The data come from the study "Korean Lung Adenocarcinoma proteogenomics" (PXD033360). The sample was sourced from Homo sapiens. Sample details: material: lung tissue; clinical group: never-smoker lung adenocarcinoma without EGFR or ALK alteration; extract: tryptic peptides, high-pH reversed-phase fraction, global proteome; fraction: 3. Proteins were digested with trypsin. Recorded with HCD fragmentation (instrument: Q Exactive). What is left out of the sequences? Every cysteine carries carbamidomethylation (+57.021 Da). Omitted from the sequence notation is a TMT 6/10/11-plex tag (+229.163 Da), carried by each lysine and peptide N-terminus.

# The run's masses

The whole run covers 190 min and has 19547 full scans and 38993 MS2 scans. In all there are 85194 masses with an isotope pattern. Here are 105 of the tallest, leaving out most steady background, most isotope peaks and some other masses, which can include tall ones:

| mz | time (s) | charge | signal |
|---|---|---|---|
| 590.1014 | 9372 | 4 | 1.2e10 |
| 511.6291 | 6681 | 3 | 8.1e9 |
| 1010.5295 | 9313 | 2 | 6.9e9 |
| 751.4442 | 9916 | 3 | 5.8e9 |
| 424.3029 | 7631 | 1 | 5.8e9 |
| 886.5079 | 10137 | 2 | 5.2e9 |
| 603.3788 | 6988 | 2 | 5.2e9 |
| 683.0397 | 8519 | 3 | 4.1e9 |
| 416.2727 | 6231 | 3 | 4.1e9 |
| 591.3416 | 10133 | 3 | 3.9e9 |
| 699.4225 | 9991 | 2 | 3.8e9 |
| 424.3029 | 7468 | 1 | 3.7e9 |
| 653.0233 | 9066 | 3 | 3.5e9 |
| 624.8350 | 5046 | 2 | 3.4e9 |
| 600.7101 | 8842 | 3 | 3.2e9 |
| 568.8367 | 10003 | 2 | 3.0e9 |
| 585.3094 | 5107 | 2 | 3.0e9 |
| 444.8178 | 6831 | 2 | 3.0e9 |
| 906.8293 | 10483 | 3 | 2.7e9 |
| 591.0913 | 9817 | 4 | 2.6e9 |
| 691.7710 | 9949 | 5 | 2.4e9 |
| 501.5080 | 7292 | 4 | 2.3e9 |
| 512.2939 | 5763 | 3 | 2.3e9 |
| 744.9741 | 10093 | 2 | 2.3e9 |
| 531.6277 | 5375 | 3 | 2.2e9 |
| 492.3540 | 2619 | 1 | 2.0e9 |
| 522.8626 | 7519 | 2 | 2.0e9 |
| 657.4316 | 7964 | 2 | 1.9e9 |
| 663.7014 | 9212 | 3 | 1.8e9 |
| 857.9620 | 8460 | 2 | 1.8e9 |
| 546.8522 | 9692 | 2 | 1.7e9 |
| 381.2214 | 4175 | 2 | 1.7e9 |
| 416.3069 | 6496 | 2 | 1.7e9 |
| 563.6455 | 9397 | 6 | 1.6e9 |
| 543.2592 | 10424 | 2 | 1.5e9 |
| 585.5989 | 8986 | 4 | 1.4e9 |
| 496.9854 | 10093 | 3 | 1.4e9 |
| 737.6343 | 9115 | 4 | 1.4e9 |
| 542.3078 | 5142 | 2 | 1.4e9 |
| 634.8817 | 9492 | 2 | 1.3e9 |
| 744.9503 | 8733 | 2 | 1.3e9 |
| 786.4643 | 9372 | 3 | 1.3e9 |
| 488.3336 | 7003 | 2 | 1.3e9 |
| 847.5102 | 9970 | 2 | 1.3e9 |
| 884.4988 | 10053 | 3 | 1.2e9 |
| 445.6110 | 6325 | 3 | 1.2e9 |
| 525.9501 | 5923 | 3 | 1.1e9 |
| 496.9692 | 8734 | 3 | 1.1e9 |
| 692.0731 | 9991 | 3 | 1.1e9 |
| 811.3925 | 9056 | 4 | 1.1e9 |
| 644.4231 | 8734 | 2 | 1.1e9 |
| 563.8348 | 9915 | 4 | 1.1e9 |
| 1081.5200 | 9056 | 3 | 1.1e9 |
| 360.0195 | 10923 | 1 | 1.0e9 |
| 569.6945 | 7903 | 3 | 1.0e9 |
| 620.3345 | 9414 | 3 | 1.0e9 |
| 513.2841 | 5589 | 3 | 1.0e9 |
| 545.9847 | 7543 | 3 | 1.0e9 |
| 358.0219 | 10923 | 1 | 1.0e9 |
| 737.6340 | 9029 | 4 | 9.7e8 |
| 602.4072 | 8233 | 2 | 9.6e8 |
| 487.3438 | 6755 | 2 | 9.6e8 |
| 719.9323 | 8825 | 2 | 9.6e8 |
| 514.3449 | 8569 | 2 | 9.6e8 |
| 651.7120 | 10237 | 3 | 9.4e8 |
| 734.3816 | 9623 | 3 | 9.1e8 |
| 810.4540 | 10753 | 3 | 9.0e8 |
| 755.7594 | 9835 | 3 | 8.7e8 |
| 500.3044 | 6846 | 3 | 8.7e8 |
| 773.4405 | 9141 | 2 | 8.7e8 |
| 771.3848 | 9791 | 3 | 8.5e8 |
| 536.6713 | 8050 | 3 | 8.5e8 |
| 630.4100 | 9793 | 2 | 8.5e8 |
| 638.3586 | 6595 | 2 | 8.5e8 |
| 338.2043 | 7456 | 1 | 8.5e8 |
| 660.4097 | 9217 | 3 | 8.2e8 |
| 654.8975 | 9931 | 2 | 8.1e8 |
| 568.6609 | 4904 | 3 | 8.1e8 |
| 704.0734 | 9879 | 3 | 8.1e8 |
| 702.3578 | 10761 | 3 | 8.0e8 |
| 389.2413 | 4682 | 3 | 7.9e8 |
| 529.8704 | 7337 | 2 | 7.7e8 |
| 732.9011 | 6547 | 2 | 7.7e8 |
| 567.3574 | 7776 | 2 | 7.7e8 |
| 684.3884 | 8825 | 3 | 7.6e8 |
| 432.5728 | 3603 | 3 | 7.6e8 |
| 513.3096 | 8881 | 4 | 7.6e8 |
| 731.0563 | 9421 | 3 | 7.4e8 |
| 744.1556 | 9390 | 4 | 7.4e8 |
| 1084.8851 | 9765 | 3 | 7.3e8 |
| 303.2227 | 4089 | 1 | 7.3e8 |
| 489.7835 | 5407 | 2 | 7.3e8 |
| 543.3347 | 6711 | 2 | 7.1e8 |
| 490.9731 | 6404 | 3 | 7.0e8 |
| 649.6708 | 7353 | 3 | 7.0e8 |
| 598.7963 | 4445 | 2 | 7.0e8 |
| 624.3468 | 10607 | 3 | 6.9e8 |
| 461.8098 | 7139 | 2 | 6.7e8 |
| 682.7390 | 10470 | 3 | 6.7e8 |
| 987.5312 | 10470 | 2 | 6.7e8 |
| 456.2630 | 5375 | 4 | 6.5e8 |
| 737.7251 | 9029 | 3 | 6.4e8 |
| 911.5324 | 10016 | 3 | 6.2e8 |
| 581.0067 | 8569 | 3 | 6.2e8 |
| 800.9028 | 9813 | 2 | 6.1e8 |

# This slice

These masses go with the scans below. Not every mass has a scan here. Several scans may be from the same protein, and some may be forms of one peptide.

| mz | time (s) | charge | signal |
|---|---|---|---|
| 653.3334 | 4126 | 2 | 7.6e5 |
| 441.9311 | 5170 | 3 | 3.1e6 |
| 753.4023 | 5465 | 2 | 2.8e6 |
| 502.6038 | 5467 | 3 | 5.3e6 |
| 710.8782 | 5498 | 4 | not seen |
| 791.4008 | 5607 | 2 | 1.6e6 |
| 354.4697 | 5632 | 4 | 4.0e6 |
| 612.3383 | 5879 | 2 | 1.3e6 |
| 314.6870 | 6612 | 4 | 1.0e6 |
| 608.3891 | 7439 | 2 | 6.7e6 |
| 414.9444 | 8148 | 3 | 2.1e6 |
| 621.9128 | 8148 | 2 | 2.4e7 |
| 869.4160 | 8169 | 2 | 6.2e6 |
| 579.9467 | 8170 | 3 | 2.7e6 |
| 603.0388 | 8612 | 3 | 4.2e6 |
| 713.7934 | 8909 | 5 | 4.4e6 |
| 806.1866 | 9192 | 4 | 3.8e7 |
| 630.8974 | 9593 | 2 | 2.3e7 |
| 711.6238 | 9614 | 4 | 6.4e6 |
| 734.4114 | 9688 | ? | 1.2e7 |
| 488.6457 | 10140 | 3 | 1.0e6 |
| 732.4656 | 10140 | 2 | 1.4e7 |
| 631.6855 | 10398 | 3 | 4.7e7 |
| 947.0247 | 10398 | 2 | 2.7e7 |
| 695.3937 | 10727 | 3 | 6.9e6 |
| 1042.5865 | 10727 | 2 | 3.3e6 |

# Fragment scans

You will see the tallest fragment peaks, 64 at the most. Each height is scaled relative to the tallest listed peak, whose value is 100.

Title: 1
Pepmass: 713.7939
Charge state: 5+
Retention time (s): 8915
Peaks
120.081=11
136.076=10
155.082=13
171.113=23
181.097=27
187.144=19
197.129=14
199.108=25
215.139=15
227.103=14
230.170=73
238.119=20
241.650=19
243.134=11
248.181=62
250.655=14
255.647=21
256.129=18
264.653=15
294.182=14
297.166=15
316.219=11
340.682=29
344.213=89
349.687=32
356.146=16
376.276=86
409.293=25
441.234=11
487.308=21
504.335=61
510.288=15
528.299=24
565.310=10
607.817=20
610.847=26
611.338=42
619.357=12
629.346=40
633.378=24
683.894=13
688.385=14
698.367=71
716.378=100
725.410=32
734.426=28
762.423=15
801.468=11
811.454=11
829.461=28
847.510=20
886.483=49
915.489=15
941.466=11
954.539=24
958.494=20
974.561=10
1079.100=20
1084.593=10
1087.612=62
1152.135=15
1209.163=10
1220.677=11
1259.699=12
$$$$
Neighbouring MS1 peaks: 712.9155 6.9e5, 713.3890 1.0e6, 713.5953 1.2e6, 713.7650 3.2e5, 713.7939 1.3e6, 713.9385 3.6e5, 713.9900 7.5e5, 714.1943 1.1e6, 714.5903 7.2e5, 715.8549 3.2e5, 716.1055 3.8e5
Putative peptide: NPSTSLGPTLEPEEVVNRLM(ox)HGILTEQK as its M+1 isotope
Chance of being right: 75%
Could also be: NPSTSLGPTLEP(ox)EEVVNRLMHGILTEQK as its M+1 isotope 10%; another sequence or form 15%
Peak labels (top candidate):
mz,ion
716.378,b5
344.213,b1
376.276,y1
230.170,cleaved tag
698.367,b5-H2O
504.335,y2
886.483,b7
611.338,b4-H2O
629.346,b4
829.461,b6
734.426,y4
181.097,int. PT-H2O
199.108,int. PT
633.378,y3
528.299,b3
171.113,int. LG
487.308,y2-NH3
238.119,int. GPT-H2O
847.510,y5
187.144,int. TL-CO
256.129,int. GPT
356.146,int. EPE
215.139,int. TL
510.288,b3-H2O
688.385,a5
227.103,int. EP
197.129,int. TL-H2O
155.082,int. GP
243.134,int. LE
801.468,a6
811.454,b6-H2O
316.219,a1
441.234,int. PTLE
1084.593,b9

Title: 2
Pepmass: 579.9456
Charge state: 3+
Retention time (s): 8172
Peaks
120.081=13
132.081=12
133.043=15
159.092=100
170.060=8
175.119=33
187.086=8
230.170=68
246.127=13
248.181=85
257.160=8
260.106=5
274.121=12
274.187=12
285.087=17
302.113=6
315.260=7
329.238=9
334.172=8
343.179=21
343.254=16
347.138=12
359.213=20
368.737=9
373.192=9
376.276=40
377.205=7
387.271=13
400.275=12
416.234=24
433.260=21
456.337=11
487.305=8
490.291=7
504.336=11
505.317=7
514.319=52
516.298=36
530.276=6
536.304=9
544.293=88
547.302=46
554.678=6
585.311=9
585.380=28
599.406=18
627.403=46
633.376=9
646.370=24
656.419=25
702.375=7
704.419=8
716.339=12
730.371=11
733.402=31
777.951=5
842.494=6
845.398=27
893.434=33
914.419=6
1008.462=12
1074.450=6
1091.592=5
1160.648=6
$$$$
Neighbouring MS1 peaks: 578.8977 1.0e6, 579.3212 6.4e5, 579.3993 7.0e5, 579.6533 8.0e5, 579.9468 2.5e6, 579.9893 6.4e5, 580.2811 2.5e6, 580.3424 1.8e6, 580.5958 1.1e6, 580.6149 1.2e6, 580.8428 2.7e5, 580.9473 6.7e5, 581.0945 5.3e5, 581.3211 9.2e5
Putative peptide: EGQWDCSVCLVR
Chance of being right: 99%
Peak labels:
mz,ion
159.092,W immonium
544.293,b3
230.170,cleaved tag
547.302,y4
516.298,a3
893.434,y7
175.119,y1
733.402,y6
845.398,b5
416.234,b2
646.370,y5
359.213,b1
133.043,C(cam) immonium
246.127,int. CL-CO
387.271,y3
347.138,int. CSV
274.187,y2
1008.462,y8
274.121,int. CL
730.371,b4
373.192,int. VCL
257.160,y2-NH3
702.375,a4
302.113,int. WD
530.276,y4-NH3
1074.450,b7-H2O
260.106,int. VC

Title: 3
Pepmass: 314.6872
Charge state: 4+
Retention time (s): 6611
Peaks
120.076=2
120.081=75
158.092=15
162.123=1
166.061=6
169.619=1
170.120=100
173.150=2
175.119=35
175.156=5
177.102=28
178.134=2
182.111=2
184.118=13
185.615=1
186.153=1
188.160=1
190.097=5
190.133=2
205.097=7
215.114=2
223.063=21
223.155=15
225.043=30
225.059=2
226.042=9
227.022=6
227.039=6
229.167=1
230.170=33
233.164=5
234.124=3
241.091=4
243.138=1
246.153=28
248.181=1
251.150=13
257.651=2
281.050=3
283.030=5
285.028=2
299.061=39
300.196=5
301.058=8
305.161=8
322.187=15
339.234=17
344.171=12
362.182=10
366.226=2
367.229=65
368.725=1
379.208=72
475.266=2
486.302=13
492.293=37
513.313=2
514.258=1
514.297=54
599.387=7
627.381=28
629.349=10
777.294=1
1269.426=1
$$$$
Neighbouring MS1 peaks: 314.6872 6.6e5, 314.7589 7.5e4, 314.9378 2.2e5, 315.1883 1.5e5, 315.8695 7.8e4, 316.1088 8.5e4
Putative peptide: HFLHLGFR
Chance of being right: 99%
Peak labels:
mz,ion
120.081,F immonium
379.208,y3
367.229,b1
514.297,b2
492.293,y4
175.119,y1
230.170,cleaved tag
627.381,b3
177.102,int. GF-CO
339.234,a1
322.187,y2
158.092,y1-NH3
223.155,int. LH-CO
486.302,a2
184.118,b1++
251.150,int. LH
362.182,y3-NH3
629.349,y5
305.161,y2-NH3
205.097,int. GF
599.387,a3
257.651,b2++
475.266,y4-NH3

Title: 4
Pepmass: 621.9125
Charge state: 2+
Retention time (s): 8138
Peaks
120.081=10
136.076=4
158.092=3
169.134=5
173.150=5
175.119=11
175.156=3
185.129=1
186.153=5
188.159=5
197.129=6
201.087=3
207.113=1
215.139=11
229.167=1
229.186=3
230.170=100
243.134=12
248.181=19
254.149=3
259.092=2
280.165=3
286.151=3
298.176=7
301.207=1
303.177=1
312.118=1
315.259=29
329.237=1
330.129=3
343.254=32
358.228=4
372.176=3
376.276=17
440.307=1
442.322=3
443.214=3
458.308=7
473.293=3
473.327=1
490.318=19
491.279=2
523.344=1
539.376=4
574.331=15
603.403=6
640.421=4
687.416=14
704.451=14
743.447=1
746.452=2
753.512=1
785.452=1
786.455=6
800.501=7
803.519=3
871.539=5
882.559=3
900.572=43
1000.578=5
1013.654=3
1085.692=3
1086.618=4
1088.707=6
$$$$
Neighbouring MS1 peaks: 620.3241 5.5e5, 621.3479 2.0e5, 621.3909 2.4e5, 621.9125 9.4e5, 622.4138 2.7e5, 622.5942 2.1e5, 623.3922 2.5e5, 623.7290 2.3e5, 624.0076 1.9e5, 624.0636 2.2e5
Putative peptide: LPVTINK
Chance of being right: 99%
Peak labels:
mz,ion
230.170,cleaved tag
900.572,y6
343.254,b1
315.259,a1
490.318,y2
376.276,y1
704.451,y4
298.176,int. PVT
603.403,y3
640.421,b4
539.376,b3
473.293,y2-NH3
280.165,int. PVT-H2O
882.559,y6-H2O
803.519,y5
440.307,b2
753.512,b5

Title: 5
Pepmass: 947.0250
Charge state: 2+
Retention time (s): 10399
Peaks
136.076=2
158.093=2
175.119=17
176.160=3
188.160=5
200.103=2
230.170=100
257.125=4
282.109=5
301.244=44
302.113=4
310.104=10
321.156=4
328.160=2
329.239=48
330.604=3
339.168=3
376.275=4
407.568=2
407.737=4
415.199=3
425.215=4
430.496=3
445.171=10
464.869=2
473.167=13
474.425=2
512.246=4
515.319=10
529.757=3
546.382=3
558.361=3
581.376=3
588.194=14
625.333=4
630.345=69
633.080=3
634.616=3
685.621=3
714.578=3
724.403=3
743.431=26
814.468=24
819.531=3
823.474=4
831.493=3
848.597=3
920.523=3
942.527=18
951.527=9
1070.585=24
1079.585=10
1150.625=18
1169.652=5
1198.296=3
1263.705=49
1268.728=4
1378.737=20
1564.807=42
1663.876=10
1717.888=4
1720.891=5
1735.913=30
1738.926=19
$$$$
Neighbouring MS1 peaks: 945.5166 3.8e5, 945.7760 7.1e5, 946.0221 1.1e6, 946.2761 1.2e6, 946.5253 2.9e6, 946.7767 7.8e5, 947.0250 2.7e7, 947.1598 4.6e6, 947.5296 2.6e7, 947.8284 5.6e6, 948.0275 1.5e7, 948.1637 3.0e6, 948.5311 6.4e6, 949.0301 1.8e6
Putative peptide: VWDLAQQVVLSSYR
Chance of being right: 99%
Peak labels:
mz,ion
230.170,cleaved tag
630.345,b3
1263.705,y11
329.239,b1
301.244,a1
1564.807,y13
743.431,b4
814.468,b5
1070.585,b7
1378.737,y12
942.527,b6
1150.625,y10
175.119,y1
1079.585,y9
515.319,b2
951.527,y8
1169.652,b8
625.333,y5
1268.728,b9
823.474,y7
257.125,int. QQ
512.246,y4
302.113,int. WD
425.215,y3
321.156,y2-NH3
724.403,y6
415.199,int. WDL
158.093,y1-NH3
136.076,Y immonium
328.160,int. AQQ
200.103,int. AQ

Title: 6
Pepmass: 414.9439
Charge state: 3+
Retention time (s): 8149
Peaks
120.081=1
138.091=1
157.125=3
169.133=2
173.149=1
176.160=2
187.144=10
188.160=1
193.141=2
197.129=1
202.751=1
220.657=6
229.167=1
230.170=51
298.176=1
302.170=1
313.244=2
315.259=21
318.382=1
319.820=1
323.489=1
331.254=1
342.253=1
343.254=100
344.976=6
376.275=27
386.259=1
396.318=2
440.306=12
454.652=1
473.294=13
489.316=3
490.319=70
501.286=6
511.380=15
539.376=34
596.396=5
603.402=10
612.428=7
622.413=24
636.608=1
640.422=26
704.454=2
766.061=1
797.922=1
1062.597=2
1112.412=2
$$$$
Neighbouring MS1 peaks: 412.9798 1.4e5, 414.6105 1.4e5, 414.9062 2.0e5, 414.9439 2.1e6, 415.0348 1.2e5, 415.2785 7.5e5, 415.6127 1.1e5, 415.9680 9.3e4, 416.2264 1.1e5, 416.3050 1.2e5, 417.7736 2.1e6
Same neutral mass as scan 4, in a different charge state and at about the same time. Shared peaks include scan 4's b1, b2, b3, b4, y1, y2, y3 and y4.
Putative peptide: LPVTINK
Chance of being right: 99%
Peak labels:
mz,ion
343.254,b1
490.319,y2
230.170,cleaved tag
539.376,b3
376.275,y1
640.422,b4
622.413,b4-H2O
315.259,a1
511.380,a3
473.294,y2-NH3
440.306,b2
603.402,y3
612.428,a4
169.133,int. PV-CO
704.454,y4
197.129,int. PV
298.176,int. PVT

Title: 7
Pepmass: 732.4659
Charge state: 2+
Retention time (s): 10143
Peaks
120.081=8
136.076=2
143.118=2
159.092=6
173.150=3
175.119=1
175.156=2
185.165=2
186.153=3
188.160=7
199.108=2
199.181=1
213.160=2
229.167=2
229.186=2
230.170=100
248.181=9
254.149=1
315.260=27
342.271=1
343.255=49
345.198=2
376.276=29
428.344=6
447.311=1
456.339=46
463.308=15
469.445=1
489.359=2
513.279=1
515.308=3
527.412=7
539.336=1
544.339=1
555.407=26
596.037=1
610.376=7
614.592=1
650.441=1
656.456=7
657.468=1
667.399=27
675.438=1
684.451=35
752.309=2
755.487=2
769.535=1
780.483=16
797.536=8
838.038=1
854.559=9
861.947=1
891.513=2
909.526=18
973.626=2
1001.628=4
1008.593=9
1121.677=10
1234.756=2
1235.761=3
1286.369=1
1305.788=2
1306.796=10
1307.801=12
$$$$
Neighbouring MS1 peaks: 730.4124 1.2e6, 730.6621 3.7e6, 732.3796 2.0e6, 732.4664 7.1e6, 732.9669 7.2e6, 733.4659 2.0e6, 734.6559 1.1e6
Putative peptide: LLVELGFSK
Chance of being right: 99%
Peak labels:
mz,ion
230.170,cleaved tag
343.255,b1
456.339,b2
684.451,b4
376.276,y1
315.260,a1
667.399,y4
555.407,b3
909.526,y6
780.483,y5
463.308,y2
1121.677,y8
1008.593,y7
854.559,b6
120.081,F immonium
797.536,b5
610.376,y3
527.412,a3
656.456,a4
428.344,a2
1001.628,b7
213.160,int. LV
973.626,a7
185.165,int. LV-CO
891.513,y6-H2O
769.535,a5

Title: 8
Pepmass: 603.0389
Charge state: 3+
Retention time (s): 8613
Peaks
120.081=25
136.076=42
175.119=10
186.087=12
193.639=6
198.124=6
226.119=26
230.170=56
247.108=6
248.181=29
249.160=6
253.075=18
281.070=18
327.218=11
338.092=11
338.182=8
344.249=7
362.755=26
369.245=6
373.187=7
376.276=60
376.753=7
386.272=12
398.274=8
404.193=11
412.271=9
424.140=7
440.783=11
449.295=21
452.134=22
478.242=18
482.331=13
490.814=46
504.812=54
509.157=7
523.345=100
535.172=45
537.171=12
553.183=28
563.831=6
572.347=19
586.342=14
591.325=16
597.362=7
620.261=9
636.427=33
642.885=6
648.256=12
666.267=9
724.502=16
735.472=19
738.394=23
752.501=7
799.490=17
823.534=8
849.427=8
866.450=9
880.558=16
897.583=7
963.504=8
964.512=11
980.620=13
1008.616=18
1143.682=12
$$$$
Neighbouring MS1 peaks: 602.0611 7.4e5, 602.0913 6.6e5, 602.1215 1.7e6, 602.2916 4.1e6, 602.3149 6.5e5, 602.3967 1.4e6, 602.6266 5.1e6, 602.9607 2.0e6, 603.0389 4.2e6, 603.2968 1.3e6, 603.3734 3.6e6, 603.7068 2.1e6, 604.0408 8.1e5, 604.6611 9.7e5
Putative peptide: RLPGVAGQYLFK
Chance of being right: 99%
Peak labels:
mz,ion
523.345,y2
376.276,y1
230.170,cleaved tag
504.812,b8++
136.076,Y immonium
636.427,y3
120.081,F immonium
735.472,b5-NH3
1008.616,b8
799.490,y4
724.502,a5
880.558,b7
586.342,b9++
980.620,a8
482.331,b2-NH3
386.272,b1
186.087,int. GQ
440.783,b7++
327.218,b4++
412.271,b6++
823.534,b6
376.753,b5++
597.362,prec-NH3+++
752.501,b5
193.639,b1++
642.885,b10++

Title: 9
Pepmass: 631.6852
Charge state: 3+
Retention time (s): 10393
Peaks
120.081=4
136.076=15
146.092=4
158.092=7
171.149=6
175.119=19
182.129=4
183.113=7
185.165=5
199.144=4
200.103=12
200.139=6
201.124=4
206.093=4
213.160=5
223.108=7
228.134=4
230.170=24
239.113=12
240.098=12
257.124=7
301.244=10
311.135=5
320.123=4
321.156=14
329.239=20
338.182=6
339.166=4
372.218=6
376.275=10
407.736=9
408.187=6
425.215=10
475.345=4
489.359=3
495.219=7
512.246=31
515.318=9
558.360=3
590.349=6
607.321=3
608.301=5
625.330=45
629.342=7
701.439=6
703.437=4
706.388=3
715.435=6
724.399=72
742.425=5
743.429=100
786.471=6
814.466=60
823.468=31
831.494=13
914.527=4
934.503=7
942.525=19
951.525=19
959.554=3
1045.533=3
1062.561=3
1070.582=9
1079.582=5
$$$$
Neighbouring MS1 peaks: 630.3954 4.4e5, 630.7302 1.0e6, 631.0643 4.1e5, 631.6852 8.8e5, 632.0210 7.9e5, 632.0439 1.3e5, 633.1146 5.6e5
The same neutral mass as scan 5, at another charge and at about the same time. Recurring here: scan 5's y1, y3, y4, y5, y6, y7, y8 and y9.
Putative peptide: VWDLAQQVVLSSYR
Chance of being right: 99%
Peak labels:
mz,ion
743.429,b4
724.399,y6
814.466,b5
625.330,y5
823.468,y7
512.246,y4
230.170,cleaved tag
329.239,b1
175.119,y1
951.525,y8
942.525,b6
136.076,Y immonium
321.156,y2-NH3
200.103,int. AQ
301.244,a1
425.215,y3
1070.582,b7
515.318,b2
158.092,y1-NH3
934.503,y8-NH3
257.124,int. QQ
495.219,y4-NH3
183.113,int. LS-H2O
715.435,a4
338.182,y2
200.139,int. QV-CO
786.471,a5
171.149,int. VV-CO
408.187,y3-NH3
185.165,int. VL-CO
213.160,int. VL
608.301,y5-NH3
1079.582,y9
228.134,int. QV
201.124,int. LS
199.144,int. VV
914.527,a6
1062.561,y9-NH3
706.388,y6-H2O
607.321,y5-H2O

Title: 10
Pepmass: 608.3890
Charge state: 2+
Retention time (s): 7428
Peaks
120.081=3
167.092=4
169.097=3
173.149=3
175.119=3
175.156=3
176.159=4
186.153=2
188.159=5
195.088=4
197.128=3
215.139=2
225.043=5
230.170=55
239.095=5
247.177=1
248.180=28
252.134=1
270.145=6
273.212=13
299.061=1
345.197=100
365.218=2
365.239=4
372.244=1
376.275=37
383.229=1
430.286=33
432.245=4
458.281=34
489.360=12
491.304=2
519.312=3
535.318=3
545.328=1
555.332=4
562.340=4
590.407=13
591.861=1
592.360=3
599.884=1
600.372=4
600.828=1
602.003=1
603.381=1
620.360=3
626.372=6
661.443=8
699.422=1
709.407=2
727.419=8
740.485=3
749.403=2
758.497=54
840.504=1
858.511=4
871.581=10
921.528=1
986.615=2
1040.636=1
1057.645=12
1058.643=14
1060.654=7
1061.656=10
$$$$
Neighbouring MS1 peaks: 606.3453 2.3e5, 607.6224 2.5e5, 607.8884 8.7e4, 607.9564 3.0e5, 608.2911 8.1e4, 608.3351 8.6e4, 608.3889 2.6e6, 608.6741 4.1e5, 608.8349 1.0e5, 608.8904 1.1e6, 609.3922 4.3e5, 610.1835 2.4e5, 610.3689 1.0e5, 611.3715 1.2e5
Putative peptide: DIPATLK
Chance of being right: 99%
Peak labels:
mz,ion
345.197,b1
230.170,cleaved tag
758.497,y5
376.275,y1
458.281,b2
430.286,a2
590.407,y3
489.360,y2
871.581,y6
661.443,y4
727.419,b5
626.372,b4
270.145,int. PAT
555.332,b3
740.485,y5-H2O
169.097,int. PA
197.128,int. TL-H2O
215.139,int. TL
709.407,b5-H2O
840.504,b6
383.229,int. IPAT
252.134,int. PAT-H2O
699.422,a5

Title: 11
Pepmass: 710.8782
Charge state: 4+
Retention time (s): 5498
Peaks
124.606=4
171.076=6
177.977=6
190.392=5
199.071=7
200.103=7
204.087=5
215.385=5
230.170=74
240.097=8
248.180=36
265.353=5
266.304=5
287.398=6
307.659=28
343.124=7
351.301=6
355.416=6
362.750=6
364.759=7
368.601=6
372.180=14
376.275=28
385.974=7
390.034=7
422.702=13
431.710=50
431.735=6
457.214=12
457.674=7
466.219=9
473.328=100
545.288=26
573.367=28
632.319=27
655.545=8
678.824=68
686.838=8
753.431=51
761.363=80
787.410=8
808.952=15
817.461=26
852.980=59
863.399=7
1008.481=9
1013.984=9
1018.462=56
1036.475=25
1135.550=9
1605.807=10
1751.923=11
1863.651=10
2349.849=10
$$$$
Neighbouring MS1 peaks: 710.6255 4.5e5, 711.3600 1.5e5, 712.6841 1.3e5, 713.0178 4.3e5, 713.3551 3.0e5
Putative peptide: SNNSETSSVAQSGSESKVEPK as its M+1 isotope
Chance of being right: 99%
Peak labels:
mz,ion
473.328,y2
761.363,b5
230.170,cleaved tag
852.980,y12++
1018.462,b8-H2O
753.431,y10++
573.367,y6++
376.275,y1
632.319,b4
545.288,b3
817.461,y11++
1036.475,b8
808.952,y11-NH3++
1135.550,b9
1008.481,a8
200.103,int. AQ

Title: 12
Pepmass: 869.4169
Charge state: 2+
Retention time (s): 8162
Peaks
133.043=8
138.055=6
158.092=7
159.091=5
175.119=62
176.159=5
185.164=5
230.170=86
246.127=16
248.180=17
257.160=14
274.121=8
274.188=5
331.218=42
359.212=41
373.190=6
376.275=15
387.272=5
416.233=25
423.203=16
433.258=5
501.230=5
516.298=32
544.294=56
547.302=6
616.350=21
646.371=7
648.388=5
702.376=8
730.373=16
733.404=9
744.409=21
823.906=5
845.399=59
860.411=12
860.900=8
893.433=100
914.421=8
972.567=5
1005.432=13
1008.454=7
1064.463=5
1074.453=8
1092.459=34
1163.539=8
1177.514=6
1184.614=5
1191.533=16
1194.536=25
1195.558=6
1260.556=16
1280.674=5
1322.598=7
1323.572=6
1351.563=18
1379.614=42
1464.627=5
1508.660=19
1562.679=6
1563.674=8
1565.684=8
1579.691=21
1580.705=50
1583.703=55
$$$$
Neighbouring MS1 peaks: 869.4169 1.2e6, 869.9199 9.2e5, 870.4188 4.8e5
Same neutral mass as scan 2, in a different charge state and at about the same time. The peaks in common include that scan's y1, y2, y3, y4, y5, y6, y7 and y8.
Putative peptide: EGQWDCSVCLVR
Chance of being right: 99%
Peak labels:
mz,ion
893.433,y7
230.170,cleaved tag
175.119,y1
845.399,b5
544.294,b3
331.218,a1
1379.614,y11
359.212,b1
1092.459,b7
516.298,a3
416.233,b2
1194.536,y9
1351.563,b9
1191.533,b8
730.373,b4
246.127,int. CL-CO
257.160,y2-NH3
1005.432,b6
860.411,prec-H2O++
733.404,y6
274.121,int. CL
1074.453,b7-H2O
1163.539,a8
702.376,a4
133.043,C(cam) immonium
860.900,prec-NH3++
646.371,y5
158.092,y1-NH3
1008.454,y8
1322.598,y10
373.190,int. VCL
1177.514,y9-NH3
1323.572,a9
547.302,y4
274.188,y2
159.091,W immonium
1464.627,b10
1064.463,a7
387.272,y3

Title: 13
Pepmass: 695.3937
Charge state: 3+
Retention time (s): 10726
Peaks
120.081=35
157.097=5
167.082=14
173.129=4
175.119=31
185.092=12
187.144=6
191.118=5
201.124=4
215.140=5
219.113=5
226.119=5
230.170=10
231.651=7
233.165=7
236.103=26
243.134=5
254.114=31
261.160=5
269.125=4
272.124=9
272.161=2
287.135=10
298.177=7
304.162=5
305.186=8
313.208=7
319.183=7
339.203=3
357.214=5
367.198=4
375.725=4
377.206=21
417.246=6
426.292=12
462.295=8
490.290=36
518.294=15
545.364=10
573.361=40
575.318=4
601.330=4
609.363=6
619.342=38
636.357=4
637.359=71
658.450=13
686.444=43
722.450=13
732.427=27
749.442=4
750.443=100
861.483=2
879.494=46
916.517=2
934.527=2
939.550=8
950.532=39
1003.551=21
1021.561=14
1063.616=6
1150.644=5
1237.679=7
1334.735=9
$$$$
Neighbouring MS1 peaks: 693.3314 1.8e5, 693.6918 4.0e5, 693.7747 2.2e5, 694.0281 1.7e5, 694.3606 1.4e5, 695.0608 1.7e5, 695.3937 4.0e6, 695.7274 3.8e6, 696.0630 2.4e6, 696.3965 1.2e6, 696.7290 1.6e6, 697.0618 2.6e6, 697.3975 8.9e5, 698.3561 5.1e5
Putative peptide: M(ox)IFIPSSIAFLTTLER
Chance of being right: 99%
Peak labels:
mz,ion
750.443,b4
637.359,b3
879.494,y7
686.444,b4-CH4SO
573.361,b3-CH4SO
950.532,y8
619.342,y5
490.290,b2
120.081,F immonium
254.114,int. PSS-H2O
175.119,y1
732.427,y6
377.206,b1
1003.551,b7-H2O
518.294,y4
1021.561,b7
167.082,int. PS-H2O
722.450,a4
426.292,b2-CH4SO
185.092,int. PS
287.135,y2-NH3
230.170,cleaved tag
1334.735,y12
272.124,int. PSS
462.295,a2
298.177,int. IPS
1237.679,y11
233.165,int. IF-CO
609.363,a3
1063.616,y9
417.246,y3
187.144,int. LT-CO
1150.644,y10
191.118,int. AF-CO
157.097,int. PS-CO
215.140,int. LT
243.134,int. LE
304.162,y2
261.160,int. IF
219.113,int. AF
601.330,y5-H2O
173.129,int. SI-CO
201.124,int. SI
916.517,b6-H2O
934.527,b6
861.483,y7-H2O
272.161,int. SIA

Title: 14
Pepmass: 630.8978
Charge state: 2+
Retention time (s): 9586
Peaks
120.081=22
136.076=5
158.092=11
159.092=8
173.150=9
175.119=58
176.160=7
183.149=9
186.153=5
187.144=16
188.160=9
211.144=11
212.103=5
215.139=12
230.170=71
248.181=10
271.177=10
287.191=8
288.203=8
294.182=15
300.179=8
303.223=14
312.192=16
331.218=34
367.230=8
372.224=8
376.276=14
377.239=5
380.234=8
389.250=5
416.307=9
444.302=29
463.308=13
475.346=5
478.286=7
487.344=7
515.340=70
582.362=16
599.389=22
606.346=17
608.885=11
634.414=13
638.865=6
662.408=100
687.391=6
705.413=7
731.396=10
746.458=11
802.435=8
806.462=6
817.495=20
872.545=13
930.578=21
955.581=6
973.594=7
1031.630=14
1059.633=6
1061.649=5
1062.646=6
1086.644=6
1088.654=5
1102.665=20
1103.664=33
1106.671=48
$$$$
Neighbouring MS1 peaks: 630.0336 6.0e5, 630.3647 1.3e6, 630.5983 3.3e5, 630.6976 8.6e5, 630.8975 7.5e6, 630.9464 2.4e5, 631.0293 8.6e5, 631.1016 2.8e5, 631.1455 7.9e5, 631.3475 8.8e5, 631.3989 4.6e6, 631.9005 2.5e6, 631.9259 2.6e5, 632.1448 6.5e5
Putative peptide: TLAFPLTIR
Chance of being right: 99%
Peak labels:
mz,ion
662.408,b4
230.170,cleaved tag
515.340,b3
175.119,y1
331.218,b1
444.302,b2
599.389,y5
120.081,F immonium
930.578,y8
817.495,y7
312.192,int. PLT
187.144,int. LT-CO
582.362,y5-NH3
294.182,int. PLT-H2O
303.223,a1
872.545,b6
634.414,a4
215.139,int. LT
746.458,y6
158.092,y1-NH3
211.144,int. PL
271.177,y2-NH3
416.307,a2
183.149,int. PL-CO
288.203,y2
372.224,y3-NH3
487.344,a3
973.594,b7
955.581,b7-H2O
389.250,y3

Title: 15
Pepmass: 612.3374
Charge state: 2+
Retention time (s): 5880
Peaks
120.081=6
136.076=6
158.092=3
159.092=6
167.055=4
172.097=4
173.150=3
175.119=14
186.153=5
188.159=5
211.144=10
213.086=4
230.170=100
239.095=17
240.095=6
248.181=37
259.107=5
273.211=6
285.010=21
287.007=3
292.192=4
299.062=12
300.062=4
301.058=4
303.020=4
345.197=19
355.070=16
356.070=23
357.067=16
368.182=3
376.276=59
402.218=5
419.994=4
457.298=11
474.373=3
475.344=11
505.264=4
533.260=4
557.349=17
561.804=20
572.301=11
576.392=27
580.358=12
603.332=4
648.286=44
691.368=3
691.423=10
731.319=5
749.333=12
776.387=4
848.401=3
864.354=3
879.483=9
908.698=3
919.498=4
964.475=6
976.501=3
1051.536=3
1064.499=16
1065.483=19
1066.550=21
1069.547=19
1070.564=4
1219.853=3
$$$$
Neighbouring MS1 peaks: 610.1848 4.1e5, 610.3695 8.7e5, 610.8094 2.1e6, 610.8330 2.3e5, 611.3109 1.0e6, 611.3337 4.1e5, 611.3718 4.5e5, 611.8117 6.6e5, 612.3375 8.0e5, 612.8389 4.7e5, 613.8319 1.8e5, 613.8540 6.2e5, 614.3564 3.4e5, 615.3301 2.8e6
Putative peptide: DGMDTVK
Chance of being right: 99%
Peak labels:
mz,ion
230.170,cleaved tag
376.276,y1
648.286,b4
576.392,y3
345.197,b1
749.333,b5
475.344,y2
691.423,y4
879.483,y6
402.218,b2
731.319,b5-H2O
505.264,a3
603.332,prec-H2O++
533.260,b3
848.401,b6

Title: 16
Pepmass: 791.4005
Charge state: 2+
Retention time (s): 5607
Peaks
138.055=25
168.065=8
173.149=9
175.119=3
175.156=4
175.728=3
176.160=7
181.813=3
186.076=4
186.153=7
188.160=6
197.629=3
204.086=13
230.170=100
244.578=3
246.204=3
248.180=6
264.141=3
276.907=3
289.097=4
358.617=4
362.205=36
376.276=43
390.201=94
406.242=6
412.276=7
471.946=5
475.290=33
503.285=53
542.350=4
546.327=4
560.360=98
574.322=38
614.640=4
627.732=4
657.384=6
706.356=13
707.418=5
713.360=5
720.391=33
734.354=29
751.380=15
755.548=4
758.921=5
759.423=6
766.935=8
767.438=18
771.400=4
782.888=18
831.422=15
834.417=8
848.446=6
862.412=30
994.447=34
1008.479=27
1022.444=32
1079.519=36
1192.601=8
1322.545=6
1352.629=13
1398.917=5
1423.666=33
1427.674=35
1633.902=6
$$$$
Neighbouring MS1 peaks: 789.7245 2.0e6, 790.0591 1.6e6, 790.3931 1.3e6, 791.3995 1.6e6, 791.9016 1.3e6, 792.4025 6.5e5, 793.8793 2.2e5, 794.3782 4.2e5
Putative peptide: CIACQCPSK
Chance of being right: 99%
Peak labels:
mz,ion
230.170,cleaved tag
560.360,y3
390.201,b1
503.285,b2
376.276,y1
574.322,b3
1079.519,y7
362.205,a1
994.447,a6
475.290,a2
720.391,y4
1022.444,b6
862.412,b5
734.354,b4
1008.479,y6
782.888,prec-NH3++
831.422,y5-NH3
706.356,a4
1192.601,y8
834.417,a5
848.446,y5
546.327,a3
289.097,int. CQ
542.350,y3-H2O

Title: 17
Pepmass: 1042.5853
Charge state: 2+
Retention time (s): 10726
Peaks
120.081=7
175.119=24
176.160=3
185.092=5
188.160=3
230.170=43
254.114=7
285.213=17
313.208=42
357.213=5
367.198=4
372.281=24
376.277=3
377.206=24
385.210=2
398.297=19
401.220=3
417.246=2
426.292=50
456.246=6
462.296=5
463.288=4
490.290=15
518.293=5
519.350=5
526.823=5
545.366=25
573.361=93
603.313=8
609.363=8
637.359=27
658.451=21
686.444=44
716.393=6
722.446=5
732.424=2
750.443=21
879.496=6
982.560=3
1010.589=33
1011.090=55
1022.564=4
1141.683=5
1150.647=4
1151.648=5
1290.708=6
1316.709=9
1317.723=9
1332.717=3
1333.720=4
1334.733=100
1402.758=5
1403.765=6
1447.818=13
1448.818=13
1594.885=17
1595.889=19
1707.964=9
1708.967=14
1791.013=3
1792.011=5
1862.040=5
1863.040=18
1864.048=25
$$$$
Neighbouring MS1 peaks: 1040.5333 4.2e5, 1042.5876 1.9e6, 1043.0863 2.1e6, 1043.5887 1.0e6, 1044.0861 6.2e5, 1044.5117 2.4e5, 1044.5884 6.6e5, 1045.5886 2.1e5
The same neutral mass as scan 13, in a different charge state and at about the same time. Recurring here: that scan's b4, y1, y3, y4, y6, y7, y10 and y12.
Putative peptide: M(ox)IFIPSSIAFLTTLER
Chance of being right: 99%
Peak labels:
mz,ion
1334.733,y12
573.361,b3-CH4SO
1011.090,prec-CH4SO++ isotope
426.292,b2-CH4SO
686.444,b4-CH4SO
230.170,cleaved tag
1010.589,prec-CH4SO++
637.359,b3
175.119,y1
377.206,b1
750.443,b4
1595.889,y14 isotope
1594.885,y14
490.290,b2
1708.967,y15 isotope
1448.818,y13 isotope
1447.818,y13
1707.964,y15
609.363,a3
603.313,int. PSSIAF
120.081,F immonium
456.246,int. PSSIA
879.496,y7
462.296,a2
1141.683,b9-CH4SO
518.293,y4
722.446,a4
1151.648,y10 isotope
1150.647,y10
417.246,y3
732.424,y6
385.210,int. IPSS

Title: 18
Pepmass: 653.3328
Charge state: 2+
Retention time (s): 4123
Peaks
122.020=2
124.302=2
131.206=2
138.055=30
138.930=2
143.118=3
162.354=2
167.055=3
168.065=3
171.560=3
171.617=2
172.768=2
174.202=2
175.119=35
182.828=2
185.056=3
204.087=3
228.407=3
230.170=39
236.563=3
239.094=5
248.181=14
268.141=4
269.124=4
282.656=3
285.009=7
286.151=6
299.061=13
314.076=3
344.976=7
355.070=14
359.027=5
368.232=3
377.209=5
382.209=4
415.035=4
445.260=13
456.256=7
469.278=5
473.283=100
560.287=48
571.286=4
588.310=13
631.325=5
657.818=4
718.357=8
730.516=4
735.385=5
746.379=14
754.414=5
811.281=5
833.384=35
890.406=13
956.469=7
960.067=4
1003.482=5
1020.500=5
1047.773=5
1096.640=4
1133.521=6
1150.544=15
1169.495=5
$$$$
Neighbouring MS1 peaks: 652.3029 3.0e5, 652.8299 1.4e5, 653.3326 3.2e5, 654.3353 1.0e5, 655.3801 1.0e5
Putative peptide: SQDASDGLQR
Chance of being right: 99%
Peak labels:
mz,ion
473.283,y4
560.287,b3
230.170,cleaved tag
833.384,b6
175.119,y1
746.379,y7
890.406,b7
588.310,y5
445.260,b2
718.357,b5
456.256,y4-NH3
286.151,y2-NH3
631.325,b4
1003.482,b8
571.286,y5-NH3

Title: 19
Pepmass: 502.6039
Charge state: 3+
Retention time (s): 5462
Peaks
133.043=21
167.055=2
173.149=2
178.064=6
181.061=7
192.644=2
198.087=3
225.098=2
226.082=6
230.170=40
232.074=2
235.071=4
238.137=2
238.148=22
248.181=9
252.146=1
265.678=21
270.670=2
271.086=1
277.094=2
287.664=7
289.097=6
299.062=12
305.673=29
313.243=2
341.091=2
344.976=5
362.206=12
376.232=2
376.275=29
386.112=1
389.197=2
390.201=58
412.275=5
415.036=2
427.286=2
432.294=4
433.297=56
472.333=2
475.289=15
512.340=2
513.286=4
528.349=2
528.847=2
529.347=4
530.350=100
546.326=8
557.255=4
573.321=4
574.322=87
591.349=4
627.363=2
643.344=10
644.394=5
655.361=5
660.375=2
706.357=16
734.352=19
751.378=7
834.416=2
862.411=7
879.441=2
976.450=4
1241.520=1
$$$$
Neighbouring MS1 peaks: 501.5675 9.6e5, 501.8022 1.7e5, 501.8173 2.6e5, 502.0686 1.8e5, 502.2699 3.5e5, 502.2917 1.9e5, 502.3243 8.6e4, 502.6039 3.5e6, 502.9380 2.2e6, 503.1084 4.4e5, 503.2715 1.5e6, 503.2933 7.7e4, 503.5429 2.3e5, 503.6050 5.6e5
Putative peptide: CIACQNPGK
Chance of being right: 99%
Peak labels:
mz,ion
530.350,y3
574.322,b3
390.201,b1
433.297,y2
230.170,cleaved tag
376.275,y1
265.678,y3++
133.043,C(cam) immonium
734.352,b4
706.357,a4
475.289,a2
362.206,a1
546.326,a3
862.411,b5
289.097,int. CQ
644.394,y4
976.450,b6
512.340,y3-H2O
834.416,a5
627.363,y4-NH3
232.074,int. AC

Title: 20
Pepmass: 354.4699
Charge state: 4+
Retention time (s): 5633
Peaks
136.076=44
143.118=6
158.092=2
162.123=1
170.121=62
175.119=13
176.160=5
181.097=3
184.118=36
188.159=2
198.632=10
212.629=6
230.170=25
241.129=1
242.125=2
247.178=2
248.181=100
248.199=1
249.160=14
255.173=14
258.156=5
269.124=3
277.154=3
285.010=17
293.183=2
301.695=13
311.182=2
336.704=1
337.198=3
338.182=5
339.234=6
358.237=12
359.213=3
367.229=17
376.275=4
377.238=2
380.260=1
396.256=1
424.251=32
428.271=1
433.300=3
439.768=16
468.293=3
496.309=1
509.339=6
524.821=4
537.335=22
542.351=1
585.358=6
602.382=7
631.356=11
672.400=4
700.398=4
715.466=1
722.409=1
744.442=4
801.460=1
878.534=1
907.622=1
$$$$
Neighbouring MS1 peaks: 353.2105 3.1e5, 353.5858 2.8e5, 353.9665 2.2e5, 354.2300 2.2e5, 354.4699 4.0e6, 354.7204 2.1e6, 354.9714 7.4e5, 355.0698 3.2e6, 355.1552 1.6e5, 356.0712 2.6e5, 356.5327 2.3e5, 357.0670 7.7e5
Putative peptide: GHLLIHSRPR
Chance of being right: 45%
Could also be: another sequence or form 55%
Peak labels:
mz,ion
424.251,b2
230.170,cleaved tag
537.335,b3
439.768,y7++
175.119,y1
212.629,b2++
509.339,a3
258.156,y4++
158.092,y1-NH3
428.271,y3
878.534,y7
496.309,y8++
396.256,a2

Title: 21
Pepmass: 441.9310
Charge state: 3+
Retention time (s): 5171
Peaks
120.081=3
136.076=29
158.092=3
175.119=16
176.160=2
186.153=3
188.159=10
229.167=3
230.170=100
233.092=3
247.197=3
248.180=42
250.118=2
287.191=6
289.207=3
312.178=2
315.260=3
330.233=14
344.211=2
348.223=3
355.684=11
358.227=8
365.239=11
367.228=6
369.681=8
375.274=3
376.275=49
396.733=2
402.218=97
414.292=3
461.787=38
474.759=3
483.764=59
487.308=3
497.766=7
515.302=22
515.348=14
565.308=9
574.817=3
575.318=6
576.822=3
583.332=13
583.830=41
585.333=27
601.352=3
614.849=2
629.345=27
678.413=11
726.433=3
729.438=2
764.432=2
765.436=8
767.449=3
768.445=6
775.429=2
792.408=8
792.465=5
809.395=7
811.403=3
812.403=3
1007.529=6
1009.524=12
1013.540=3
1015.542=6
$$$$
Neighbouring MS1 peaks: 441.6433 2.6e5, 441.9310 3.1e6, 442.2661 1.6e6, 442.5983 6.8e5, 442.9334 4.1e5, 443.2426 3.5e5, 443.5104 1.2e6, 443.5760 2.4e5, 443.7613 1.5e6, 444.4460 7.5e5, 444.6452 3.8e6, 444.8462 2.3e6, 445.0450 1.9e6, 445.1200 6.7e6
Putative peptide: GDLNYRK
Chance of being right: 98%
Peak labels:
mz,ion
230.170,cleaved tag
402.218,b2
376.275,y1
461.787,y5++
136.076,Y immonium
629.345,b4
515.302,b3
515.348,y2-NH3
678.413,y3-NH3
792.408,b5
287.191,b1
474.759,b6++
348.223,y3++
487.308,a3
601.352,a4
396.733,y4-NH3++

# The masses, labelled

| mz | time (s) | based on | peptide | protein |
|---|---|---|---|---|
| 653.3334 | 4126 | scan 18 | SQDASDGLQR | PROCR |
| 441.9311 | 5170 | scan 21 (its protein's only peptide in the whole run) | GDLNYRK | ARMT1 (rests on one peptide) |
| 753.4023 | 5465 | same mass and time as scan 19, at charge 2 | CIACQNPGK | RANBP2 |
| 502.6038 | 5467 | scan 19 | CIACQNPGK | RANBP2 |
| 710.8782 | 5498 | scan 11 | SNNSETSSVAQSGSESKVEPK as its M+1 isotope | RANBP2 (or a close relative) |
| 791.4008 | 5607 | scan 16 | CIACQCPSK | RANBP2 |
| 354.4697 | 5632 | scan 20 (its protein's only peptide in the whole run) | GHLLIHSRPR (only a guess) | MCPH1, if the peptide is right (rests on one peptide) |
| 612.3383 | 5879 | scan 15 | DGMDTVK | RANBP2 |
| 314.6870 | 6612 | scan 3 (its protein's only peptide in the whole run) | HFLHLGFR | CEMIP (rests on one peptide) |
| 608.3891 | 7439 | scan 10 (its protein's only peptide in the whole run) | DIPATLK | HNMT (rests on one peptide) |
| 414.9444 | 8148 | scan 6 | LPVTINK | AP2A1 |
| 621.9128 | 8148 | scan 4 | LPVTINK | AP2A1 |
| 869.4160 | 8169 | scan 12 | EGQWDCSVCLVR | RANBP2 |
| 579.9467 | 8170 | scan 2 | EGQWDCSVCLVR | RANBP2 |
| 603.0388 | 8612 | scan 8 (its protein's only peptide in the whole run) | RLPGVAGQYLFK | METTL16 (rests on one peptide) |
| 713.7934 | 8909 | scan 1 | NPSTSLGPTLEPEEVVNRLM(ox)HGILTEQK as its M+1 isotope (site uncertain) | HSD17B11 |
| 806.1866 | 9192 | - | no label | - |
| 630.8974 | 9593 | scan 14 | TLAFPLTIR | PROCR |
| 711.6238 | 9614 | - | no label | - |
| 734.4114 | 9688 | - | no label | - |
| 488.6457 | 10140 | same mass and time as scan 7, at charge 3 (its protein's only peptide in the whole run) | LLVELGFSK | RRM2B (rests on one peptide) |
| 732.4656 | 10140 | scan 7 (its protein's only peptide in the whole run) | LLVELGFSK | RRM2B (rests on one peptide) |
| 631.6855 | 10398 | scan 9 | VWDLAQQVVLSSYR | WDR77 |
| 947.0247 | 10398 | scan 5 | VWDLAQQVVLSSYR | WDR77 |
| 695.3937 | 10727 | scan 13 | M(ox)IFIPSSIAFLTTLER | HSD17B11 |
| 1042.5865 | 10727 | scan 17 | M(ox)IFIPSSIAFLTTLER | HSD17B11 |

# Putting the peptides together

- Scans 1, 13 and 17: 2 peptides of Estradiol 17-beta-dehydrogenase 11 (HSD17B11, Q8NBQ5). These scans cover residues 228-271 of its 300 residues.
- Scans 2, 11, 12, 15, 16 and 19: 5 peptides of E3 SUMO-protein ligase RanBP2 (RANBP2, P49792). These scans cover residues 1607-1618, 1626-1634, 1744-1752, 2555-2575 and 3194-3200 of its 3224 residues. 1 of the peptides could also come from a close relative.
- Scans 14 and 18: 2 peptides of Endothelial protein C receptor (PROCR, Q9UNN8). These scans cover residues 18-27 and 105-113 of its 238 residues.